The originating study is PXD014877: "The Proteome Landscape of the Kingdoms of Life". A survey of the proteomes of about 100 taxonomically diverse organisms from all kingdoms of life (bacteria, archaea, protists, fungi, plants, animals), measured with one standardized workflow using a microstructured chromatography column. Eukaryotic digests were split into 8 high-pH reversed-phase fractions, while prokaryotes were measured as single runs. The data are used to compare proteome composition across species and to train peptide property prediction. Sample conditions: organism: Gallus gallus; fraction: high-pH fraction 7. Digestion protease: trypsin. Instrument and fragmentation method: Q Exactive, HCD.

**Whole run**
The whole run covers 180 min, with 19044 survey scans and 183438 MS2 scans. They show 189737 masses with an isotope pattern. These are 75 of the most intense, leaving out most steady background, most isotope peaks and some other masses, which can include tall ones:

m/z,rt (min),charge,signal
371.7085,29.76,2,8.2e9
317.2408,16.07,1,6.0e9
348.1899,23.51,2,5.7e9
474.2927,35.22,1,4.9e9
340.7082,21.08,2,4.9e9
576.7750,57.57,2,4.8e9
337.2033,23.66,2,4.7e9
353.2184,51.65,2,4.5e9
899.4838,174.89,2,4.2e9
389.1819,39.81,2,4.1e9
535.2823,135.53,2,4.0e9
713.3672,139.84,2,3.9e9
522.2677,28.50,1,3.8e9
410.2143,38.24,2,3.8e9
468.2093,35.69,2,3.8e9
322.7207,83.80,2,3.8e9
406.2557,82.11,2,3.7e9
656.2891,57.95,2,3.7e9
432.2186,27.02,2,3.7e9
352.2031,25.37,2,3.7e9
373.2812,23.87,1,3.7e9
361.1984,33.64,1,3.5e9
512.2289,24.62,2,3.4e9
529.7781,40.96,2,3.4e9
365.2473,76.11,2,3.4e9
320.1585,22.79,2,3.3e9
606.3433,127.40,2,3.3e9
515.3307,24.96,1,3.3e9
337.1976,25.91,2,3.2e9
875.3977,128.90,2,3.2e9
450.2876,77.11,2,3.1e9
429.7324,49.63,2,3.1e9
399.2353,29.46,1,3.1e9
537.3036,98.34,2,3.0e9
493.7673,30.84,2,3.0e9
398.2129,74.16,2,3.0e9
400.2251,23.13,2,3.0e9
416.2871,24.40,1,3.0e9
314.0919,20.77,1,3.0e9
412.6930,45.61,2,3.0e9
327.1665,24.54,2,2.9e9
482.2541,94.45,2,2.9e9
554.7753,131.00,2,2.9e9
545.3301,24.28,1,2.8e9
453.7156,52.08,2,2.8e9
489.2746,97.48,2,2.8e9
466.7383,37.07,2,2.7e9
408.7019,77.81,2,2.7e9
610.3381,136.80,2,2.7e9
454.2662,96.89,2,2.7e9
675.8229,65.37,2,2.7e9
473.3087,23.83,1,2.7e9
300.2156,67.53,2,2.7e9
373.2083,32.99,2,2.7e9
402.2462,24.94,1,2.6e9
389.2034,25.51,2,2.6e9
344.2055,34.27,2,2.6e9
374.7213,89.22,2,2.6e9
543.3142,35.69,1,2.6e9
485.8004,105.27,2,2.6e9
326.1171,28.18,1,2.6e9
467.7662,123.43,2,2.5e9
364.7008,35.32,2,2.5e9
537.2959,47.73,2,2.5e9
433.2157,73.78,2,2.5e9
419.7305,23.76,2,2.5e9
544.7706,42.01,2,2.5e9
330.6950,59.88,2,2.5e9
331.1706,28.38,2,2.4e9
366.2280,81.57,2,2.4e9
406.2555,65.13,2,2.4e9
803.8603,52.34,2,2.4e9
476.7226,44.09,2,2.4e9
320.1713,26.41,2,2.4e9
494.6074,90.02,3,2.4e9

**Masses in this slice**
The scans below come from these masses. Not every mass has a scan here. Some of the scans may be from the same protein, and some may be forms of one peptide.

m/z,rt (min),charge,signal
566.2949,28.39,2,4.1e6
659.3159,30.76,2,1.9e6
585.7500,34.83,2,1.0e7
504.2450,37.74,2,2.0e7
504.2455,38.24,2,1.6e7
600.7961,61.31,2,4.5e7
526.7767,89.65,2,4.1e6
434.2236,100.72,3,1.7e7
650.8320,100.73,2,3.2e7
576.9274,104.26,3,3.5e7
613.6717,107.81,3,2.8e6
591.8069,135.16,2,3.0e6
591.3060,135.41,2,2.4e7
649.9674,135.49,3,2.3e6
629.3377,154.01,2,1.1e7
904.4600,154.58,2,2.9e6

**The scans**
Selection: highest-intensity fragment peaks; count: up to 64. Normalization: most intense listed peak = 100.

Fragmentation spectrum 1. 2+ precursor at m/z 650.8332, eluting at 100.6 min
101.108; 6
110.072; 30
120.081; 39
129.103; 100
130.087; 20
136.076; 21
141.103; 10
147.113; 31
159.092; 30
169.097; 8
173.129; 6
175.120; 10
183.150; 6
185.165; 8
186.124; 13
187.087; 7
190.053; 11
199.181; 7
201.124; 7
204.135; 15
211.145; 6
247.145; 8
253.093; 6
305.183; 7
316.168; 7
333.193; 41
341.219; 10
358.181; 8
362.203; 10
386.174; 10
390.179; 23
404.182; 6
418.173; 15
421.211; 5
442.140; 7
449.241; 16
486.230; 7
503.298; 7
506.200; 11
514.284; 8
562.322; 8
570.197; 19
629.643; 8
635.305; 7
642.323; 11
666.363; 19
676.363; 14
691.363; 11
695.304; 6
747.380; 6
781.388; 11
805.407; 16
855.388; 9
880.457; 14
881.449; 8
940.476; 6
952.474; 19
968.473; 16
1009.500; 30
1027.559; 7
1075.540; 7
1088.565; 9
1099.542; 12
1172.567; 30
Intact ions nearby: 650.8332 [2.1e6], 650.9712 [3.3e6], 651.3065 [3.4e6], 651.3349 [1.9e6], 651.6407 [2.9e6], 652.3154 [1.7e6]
Leading candidate: KYEVDYGIWK
How sure: firm
Assignments: y1 at 147.113, y2 at 333.193, y4 at 503.298, y5 at 666.363, y6 at 781.388, y7 at 880.457, y8 at 1009.500, y9 at 1172.567, b3 at 421.211, b5 at 635.305, b7 at 855.388, b8 at 968.473, y1-H2O at 129.103, y1-NH3 at 130.087, y2-NH3 at 316.168, b3-NH3 at 404.182, a1 at 101.108, a8 at 940.476, precursor-NH3++ at 642.323, Y immonium at 136.076, W immonium at 159.092

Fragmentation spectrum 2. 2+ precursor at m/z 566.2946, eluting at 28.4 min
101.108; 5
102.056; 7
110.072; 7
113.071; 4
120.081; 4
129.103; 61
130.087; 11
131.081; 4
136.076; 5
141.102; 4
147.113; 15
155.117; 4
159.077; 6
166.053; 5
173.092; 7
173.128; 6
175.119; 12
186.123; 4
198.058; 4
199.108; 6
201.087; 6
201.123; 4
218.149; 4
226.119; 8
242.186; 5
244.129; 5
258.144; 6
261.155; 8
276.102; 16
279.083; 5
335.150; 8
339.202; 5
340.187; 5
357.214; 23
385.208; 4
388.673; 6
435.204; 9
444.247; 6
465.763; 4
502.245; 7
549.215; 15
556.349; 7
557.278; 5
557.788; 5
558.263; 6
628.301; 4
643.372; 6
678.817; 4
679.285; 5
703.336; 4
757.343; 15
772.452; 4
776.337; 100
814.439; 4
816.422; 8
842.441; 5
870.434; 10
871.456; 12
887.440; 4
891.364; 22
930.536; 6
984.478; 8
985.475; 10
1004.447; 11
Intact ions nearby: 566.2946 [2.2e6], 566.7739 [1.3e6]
Leading candidate: no peptide assigned
A peptide near this m/z would explain some peaks: KLDPGSAEC(cam)R/2 at m/z 566.78, with y1 at 175.119, b2 at 242.186, y2 at 335.150, b3 at 357.214, y6 at 679.285, y7 at 776.337, y8 at 891.364, y9 at 1004.447

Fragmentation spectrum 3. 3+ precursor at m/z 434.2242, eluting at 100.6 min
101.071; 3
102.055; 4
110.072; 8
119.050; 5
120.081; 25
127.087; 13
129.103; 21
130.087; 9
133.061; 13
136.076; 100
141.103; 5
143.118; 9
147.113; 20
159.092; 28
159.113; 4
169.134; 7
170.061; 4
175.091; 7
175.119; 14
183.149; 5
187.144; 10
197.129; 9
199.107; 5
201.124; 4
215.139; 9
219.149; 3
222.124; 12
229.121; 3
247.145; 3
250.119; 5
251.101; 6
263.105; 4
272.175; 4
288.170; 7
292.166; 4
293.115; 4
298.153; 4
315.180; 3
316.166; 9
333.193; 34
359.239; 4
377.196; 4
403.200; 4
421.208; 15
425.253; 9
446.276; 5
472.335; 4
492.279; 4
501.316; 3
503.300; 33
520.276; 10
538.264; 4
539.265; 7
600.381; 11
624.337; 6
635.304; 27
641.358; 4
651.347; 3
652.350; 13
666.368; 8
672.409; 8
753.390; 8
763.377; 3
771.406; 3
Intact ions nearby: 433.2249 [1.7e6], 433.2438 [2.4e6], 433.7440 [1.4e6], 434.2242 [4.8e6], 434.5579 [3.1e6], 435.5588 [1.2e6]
Same neutral mass as scan 1, at another charge and at about the same time. Recurring here: scan 1's b3, b5, y1, y2, y4 and y5.
Leading candidate: KYEVDYGIWK
How sure: firm
Assignments: y1 at 147.113, y2 at 333.193, y3 at 446.276, y4 at 503.300, y5 at 666.368, b2 at 292.166, b3 at 421.208, b4 at 520.276, b5 at 635.304, y1-H2O at 129.103, y1-NH3 at 130.087, y2-H2O at 315.180, y2-NH3 at 316.166, y6-H2O at 763.377, b3-H2O at 403.200, a4 at 492.279, int. EV-CO at 201.124, int. EV at 229.121, int. YE at 293.115, E immonium at 102.055, Y immonium at 136.076, W immonium at 159.092

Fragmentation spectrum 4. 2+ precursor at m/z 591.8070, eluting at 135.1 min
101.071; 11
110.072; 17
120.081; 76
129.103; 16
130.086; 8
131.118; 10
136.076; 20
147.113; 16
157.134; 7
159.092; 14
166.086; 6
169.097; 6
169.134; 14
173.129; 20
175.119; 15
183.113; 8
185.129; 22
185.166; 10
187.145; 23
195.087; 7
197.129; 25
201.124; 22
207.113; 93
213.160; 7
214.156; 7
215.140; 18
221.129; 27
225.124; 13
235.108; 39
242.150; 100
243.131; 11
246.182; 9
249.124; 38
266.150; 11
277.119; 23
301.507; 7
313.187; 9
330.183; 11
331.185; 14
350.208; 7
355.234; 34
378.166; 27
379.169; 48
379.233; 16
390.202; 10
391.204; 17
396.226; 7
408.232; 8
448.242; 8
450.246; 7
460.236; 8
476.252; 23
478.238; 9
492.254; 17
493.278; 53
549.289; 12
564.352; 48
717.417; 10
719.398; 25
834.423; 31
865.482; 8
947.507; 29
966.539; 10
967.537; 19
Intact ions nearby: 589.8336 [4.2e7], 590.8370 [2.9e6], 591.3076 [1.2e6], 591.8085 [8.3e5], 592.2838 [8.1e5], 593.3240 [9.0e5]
Leading candidate: SFLDGLTSDVK as its M+1 isotope
How sure: firm
Assignments: y1 at 147.113, y2 at 246.182, y4 at 448.242, y5 at 549.289, y7 at 719.398, y8 at 834.423, y9 at 947.507, b2 at 235.108, y1-H2O at 129.103, y1-NH3 at 130.086, b3-H2O at 330.183, a2 at 207.113, F immonium at 120.081

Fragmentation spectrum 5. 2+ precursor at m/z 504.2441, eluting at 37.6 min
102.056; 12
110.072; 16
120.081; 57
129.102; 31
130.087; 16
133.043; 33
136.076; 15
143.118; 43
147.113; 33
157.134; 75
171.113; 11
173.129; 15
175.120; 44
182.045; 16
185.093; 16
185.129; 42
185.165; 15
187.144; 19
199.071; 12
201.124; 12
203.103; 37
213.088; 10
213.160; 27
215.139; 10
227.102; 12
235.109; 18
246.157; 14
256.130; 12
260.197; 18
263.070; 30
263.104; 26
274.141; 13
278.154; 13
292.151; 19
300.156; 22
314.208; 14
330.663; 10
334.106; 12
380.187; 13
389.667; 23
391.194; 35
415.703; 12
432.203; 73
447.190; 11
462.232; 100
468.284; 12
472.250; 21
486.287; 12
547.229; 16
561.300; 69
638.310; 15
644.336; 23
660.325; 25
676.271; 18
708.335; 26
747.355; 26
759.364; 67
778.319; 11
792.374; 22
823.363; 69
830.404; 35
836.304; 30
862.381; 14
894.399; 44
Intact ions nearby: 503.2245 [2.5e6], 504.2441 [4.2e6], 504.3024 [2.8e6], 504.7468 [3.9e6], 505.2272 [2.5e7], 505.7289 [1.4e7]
Leading candidate: LADM(ox)VASER
How sure: firm
Assignments: y1 at 175.120, y3 at 391.194, y4 at 462.232, y5 at 561.300, y6 at 708.335, y7 at 823.363, y8 at 894.399, b2 at 185.129, b3 at 300.156, b4 at 447.190, y6-CH4SO at 644.336, y7-CH4SO at 759.364, y8-CH4SO at 830.404, a2 at 157.134, precursor-CH4SO++ at 472.250, int. ADM(ox) at 334.106, E immonium at 102.056

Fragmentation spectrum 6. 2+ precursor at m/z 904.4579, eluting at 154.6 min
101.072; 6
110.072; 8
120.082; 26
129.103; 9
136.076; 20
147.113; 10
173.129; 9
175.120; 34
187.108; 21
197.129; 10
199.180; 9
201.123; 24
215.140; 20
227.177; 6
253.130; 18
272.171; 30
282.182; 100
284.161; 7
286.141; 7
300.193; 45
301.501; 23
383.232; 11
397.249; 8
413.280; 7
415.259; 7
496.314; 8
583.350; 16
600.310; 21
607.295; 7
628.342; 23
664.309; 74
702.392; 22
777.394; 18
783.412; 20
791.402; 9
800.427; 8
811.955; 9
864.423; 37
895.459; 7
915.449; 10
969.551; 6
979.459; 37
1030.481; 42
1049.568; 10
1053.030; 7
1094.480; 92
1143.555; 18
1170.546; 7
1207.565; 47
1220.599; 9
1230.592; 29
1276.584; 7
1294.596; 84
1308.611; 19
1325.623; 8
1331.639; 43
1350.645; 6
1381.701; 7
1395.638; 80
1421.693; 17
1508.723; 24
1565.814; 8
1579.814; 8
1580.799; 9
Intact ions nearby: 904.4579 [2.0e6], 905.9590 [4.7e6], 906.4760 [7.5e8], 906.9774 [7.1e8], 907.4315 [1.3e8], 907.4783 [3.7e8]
Leading candidate: VSILTSLDDSIGSM(ox)TPR
How sure: firm
Assignments: y1 at 175.120, y2 at 272.171, y5 at 607.295, y6 at 664.309, y7 at 777.394, y8 at 864.423, y9 at 979.459, y10 at 1094.480, y11 at 1207.565, y12 at 1294.596, y13 at 1395.638, y14 at 1508.723, b2 at 187.108, b3 at 300.193, b4 at 413.280, y6-CH4SO at 600.310, y8-CH4SO at 800.427, y9-CH4SO at 915.449, y10-CH4SO at 1030.481, y12-CH4SO at 1230.592, y12-H2O at 1276.584, y13-CH4SO at 1331.639, b3-H2O at 282.182, b5-H2O at 496.314, b6-H2O at 583.350, precursor-H2O++ at 895.459, int. SI-CO at 173.129, int. LT-H2O at 197.129, int. IL-CO at 199.180, int. SI at 201.123, int. LT at 215.140, int. IL at 227.177, int. SILT at 415.259

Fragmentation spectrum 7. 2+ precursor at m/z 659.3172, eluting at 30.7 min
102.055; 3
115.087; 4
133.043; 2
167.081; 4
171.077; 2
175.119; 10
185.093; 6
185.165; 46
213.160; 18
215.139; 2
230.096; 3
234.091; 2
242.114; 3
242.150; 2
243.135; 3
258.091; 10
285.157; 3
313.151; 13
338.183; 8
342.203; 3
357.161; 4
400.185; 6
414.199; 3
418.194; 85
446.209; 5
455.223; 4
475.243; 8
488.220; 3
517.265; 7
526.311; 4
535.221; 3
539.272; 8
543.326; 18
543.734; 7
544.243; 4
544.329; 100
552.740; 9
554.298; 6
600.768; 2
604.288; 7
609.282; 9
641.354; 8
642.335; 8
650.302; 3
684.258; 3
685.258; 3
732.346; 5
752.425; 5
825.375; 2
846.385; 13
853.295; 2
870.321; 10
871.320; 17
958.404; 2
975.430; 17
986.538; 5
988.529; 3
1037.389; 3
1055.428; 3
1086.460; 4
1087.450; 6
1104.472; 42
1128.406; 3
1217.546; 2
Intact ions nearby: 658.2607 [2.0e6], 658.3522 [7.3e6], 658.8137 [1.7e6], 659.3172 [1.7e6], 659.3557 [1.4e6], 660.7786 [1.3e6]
Leading candidate: VIEENQEHYR as its M+1 isotope
How sure: firm
Assignments: y1 at 175.119, y2 at 338.183, y3 at 475.243, y4 at 604.288, y5 at 732.346, y6 at 846.385, y7 at 975.430, y7++ at 488.220, y8 at 1104.472, y8++ at 552.740, y9++ at 609.282, b2 at 213.160, b3 at 342.203, y7-NH3 at 958.404, y8-H2O at 1086.460, y8-NH3 at 1087.450, y8-H2O++ at 543.734, y9-NH3++ at 600.768, a2 at 185.165, precursor-NH3++ at 650.302, E immonium at 102.055

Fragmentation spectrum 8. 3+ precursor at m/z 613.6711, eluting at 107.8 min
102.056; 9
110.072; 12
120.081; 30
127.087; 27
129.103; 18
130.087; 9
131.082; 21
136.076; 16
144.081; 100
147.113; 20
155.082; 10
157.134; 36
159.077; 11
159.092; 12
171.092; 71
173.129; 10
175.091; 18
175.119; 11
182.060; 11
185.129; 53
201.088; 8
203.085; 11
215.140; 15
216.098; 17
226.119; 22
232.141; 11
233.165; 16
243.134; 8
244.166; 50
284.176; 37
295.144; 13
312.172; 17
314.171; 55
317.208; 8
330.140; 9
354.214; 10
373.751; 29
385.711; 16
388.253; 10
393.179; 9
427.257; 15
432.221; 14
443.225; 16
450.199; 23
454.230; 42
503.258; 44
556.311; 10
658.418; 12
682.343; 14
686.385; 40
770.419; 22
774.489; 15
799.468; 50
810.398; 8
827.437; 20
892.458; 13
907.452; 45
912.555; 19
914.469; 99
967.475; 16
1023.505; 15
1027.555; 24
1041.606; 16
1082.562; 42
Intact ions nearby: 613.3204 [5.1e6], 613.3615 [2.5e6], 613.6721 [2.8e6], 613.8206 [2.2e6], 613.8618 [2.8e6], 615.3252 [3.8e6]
Leading candidate: SAPQKPPLLPQASFTEK
How sure: good
Assignments: y1 at 147.113, y6 at 682.343, y7 at 810.398, y8 at 907.452, y8++ at 454.230, b2 at 159.077, y1-H2O at 129.103, y1-NH3 at 130.087, a2 at 131.082, E immonium at 102.056, F immonium at 120.081

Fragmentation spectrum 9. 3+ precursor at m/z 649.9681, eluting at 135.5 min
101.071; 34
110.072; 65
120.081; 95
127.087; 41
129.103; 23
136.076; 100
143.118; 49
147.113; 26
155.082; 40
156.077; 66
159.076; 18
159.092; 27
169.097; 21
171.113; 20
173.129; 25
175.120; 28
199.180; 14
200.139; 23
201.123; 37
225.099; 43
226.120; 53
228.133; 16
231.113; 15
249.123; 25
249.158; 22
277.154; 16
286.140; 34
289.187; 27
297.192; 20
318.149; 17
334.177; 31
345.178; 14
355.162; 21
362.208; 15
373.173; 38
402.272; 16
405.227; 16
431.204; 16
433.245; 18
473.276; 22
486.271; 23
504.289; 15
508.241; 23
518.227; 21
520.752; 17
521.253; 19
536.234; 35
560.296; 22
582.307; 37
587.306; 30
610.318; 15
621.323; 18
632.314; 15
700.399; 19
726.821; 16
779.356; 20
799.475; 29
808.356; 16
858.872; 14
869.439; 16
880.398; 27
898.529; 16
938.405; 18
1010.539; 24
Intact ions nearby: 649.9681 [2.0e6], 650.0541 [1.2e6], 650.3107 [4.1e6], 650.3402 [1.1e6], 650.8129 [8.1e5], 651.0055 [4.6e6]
Leading candidate: no confident match

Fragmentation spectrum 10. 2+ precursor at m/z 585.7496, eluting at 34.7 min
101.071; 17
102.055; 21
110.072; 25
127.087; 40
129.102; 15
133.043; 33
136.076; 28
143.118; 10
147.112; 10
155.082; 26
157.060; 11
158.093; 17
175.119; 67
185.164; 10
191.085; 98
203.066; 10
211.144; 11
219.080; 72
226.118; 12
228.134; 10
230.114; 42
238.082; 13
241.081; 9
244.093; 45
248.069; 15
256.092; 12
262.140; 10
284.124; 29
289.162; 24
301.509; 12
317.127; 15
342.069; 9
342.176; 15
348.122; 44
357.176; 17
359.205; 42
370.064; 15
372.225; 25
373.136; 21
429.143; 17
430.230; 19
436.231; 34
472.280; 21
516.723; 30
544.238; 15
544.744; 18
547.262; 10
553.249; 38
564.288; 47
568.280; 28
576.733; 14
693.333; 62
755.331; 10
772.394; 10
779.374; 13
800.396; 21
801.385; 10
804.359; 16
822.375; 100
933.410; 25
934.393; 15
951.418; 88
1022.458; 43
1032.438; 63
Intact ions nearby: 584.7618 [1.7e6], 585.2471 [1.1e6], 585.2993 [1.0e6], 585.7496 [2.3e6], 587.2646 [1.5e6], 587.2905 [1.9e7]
Leading candidate: M(ox)AEEEQFNR as its M+1 isotope
How sure: firm
Assignments: y1 at 175.119, y2 at 289.162, y3 at 436.231, y4 at 564.288, y5 at 693.333, y6 at 822.375, y7 at 951.418, y8 at 1022.458, b2 at 219.080, b3 at 348.122, y1-NH3 at 158.093, y4-NH3 at 547.262, y6-H2O at 804.359, y7-H2O at 933.410, y7-NH3 at 934.393, b2-CH4SO at 155.082, b3-CH4SO at 284.124, a2 at 191.085, precursor-CH4SO++ at 553.249, precursor-NH3++ at 576.733, Q immonium at 101.071, E immonium at 102.055

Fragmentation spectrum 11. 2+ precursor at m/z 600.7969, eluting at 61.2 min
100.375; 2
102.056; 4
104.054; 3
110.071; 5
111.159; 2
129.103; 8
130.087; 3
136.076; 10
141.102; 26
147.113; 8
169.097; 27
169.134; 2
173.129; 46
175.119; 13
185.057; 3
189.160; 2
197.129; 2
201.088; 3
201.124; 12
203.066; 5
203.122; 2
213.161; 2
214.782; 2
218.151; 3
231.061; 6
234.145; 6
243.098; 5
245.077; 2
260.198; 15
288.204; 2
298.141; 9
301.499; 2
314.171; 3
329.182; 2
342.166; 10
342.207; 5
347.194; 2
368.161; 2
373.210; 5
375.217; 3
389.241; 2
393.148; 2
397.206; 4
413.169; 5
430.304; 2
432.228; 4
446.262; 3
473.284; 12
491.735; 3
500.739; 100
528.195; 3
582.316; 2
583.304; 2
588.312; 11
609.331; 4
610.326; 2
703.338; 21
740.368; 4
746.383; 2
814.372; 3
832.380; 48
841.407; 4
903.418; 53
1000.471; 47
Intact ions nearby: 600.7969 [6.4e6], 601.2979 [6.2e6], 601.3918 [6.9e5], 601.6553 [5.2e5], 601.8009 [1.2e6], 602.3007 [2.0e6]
Leading candidate: SLPAEDDNAIR
How sure: firm
Assignments: y1 at 175.119, y2 at 288.204, y4 at 473.284, y5 at 588.312, y6 at 703.338, y7 at 832.380, y8 at 903.418, y9 at 1000.471, y9++ at 500.739, b2 at 201.124, y7-H2O at 814.372, y9-H2O++ at 491.735, a2 at 173.129, int. PA-CO at 141.102, int. PA at 169.097, int. AE at 201.088, int. DD-CO at 203.066, int. DD at 231.061, int. ED at 245.077, int. PAE at 298.141, int. PAED at 413.169, int. PAEDD at 528.195, E immonium at 102.056

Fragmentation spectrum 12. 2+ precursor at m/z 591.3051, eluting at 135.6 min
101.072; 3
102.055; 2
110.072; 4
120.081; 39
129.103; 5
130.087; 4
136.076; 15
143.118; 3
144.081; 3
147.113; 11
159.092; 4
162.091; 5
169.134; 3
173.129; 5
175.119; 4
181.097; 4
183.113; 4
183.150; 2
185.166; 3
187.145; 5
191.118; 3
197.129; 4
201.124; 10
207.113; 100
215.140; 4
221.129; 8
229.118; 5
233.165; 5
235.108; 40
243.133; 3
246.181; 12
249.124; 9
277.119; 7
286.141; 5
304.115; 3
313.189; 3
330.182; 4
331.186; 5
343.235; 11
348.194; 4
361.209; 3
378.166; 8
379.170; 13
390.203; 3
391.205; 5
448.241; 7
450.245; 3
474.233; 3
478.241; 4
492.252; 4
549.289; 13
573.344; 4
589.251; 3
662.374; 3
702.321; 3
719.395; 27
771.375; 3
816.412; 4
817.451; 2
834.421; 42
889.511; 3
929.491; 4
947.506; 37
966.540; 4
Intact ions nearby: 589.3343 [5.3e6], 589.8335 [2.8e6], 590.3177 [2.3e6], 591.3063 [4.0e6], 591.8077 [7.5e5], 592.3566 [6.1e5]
Leading candidate: SFLDGLTSDVK
How sure: firm
Assignments: y1 at 147.113, y2 at 246.181, y3 at 361.209, y4 at 448.241, y5 at 549.289, y6 at 662.374, y7 at 719.395, y8 at 834.421, y9 at 947.506, b2 at 235.108, b3 at 348.194, y1-H2O at 129.103, y1-NH3 at 130.087, y8-H2O at 816.412, y9-H2O at 929.491, b3-H2O at 330.182, a2 at 207.113, int. LT-CO at 187.145, int. LT-H2O at 197.129, int. LD-CO at 201.124, int. LT at 215.140, int. LD at 229.118, int. LDG at 286.141, int. TSD at 304.115, F immonium at 120.081

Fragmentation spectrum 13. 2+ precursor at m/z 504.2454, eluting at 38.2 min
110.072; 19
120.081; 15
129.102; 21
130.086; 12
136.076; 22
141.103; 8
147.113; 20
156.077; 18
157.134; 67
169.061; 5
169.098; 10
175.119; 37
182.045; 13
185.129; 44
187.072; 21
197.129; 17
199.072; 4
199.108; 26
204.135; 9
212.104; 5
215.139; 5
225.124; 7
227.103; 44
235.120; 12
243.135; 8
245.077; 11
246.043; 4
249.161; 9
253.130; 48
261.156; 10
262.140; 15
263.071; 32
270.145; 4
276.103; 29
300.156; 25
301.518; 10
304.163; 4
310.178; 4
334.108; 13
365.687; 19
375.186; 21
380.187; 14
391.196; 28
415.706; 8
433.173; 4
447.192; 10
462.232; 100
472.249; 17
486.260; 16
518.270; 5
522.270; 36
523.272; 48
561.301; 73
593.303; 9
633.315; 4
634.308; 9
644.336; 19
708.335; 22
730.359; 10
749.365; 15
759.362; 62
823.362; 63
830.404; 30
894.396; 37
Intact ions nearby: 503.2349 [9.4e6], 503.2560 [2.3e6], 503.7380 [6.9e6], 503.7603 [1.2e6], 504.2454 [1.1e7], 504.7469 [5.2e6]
Same precursor as scan 5. Recurring here: that scan's b4, y1, y3, y4, y5, y6, y7 and y8.
Leading candidate: LADM(ox)VASER
How sure: firm
Assignments: y1 at 175.119, y2 at 304.163, y3 at 391.196, y4 at 462.232, y5 at 561.301, y6 at 708.335, y7 at 823.362, y8 at 894.396, b2 at 185.129, b3 at 300.156, b4 at 447.192, y6-CH4SO at 644.336, y7-CH4SO at 759.362, y8-CH4SO at 830.404, a2 at 157.134, precursor-CH4SO++ at 472.249, int. ADM(ox) at 334.108, int. ADM(ox)V at 433.173

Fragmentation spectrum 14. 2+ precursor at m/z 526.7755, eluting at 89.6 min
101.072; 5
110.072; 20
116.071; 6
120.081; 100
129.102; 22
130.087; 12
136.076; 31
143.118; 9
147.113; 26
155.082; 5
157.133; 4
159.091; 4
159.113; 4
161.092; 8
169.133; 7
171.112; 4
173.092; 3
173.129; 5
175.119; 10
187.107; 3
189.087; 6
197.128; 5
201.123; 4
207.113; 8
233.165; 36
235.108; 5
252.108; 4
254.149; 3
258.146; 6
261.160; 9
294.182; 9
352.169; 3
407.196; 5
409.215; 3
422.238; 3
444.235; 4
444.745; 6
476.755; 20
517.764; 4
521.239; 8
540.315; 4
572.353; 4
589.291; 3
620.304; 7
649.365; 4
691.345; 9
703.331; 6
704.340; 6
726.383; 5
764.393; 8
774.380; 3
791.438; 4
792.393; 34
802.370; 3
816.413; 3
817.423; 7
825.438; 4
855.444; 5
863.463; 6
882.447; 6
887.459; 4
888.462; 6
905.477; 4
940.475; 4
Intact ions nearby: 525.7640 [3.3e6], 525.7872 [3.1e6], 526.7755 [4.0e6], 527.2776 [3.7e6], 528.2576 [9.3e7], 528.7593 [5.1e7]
Leading candidate: TSVDNLFQK as its M+1 isotope
How sure: firm
Assignments: y1 at 147.113, y3 at 422.238, y5 at 649.365, y6 at 764.393, y7 at 863.463, b2 at 189.087, y1-H2O at 129.102, y1-NH3 at 130.087, y2-NH3 at 258.146, a2 at 161.092, precursor-NH3++ at 517.764, Q immonium at 101.072, F immonium at 120.081

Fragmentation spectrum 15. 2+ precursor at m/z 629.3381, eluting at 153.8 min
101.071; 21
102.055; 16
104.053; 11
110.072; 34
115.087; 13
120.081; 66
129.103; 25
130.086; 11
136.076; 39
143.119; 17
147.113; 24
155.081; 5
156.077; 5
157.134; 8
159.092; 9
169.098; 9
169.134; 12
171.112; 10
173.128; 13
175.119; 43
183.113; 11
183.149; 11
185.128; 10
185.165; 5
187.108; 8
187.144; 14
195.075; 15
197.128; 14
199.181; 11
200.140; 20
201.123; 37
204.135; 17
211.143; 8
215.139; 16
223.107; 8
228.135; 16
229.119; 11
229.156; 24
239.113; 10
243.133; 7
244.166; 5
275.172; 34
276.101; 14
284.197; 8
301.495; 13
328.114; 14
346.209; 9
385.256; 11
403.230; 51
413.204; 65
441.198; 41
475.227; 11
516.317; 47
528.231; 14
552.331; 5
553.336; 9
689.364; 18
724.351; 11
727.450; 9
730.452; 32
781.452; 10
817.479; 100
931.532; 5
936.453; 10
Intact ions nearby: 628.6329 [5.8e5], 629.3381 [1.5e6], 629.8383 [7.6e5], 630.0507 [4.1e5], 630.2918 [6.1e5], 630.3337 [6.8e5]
Leading candidate: (pyro)-QTDISTILGAAGK
How sure: firm
Assignments: y1 at 147.113, y2 at 204.135, y3 at 275.172, y4 at 346.209, y5 at 403.230, y6 at 516.317, y8 at 730.452, y9 at 817.479, b3 at 328.114, b4 at 441.198, b5 at 528.231, y1-H2O at 129.103, y1-NH3 at 130.086, y2-NH3 at 187.108, b2-H2O at 195.075, b7-H2O at 724.351, a4 at 413.204, int. ILG at 284.197, Q immonium at 101.071

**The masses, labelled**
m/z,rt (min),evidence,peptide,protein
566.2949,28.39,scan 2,no label,-
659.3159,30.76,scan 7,VIEENQEHYR as its M+1 isotope,NUP107
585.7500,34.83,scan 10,M(ox)AEEEQFNR as its M+1 isotope,NUP107
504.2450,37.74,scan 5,LADM(ox)VASER,NUP107
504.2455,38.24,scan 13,LADM(ox)VASER,NUP107
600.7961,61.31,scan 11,SLPAEDDNAIR,NUP107
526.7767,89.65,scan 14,TSVDNLFQK as its M+1 isotope,NUP107
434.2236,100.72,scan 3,KYEVDYGIWK,NUP107
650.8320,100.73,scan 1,KYEVDYGIWK,NUP107
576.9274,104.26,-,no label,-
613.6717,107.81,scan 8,SAPQKPPLLPQASFTEK,NUP107
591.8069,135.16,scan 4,SFLDGLTSDVK as its M+1 isotope,NUP107
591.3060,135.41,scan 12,SFLDGLTSDVK,NUP107
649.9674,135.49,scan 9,no label,-
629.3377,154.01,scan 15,(pyro)-QTDISTILGAAGK,NUP107
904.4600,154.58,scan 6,VSILTSLDDSIGSM(ox)TPR,NUP107

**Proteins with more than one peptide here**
- Scans 1, 3, 4, 5, 6, 7, 8, 10, 11, 12, 13, 14 and 15: 10 peptides of Nuclear pore complex protein (NUP107, A0A8V0YG74). These scans cover residues 30-46, 72-84, 244-252, 407-415, 497-506, 713-723, 747-763, 772-792 and 855-863 of its 903 residues.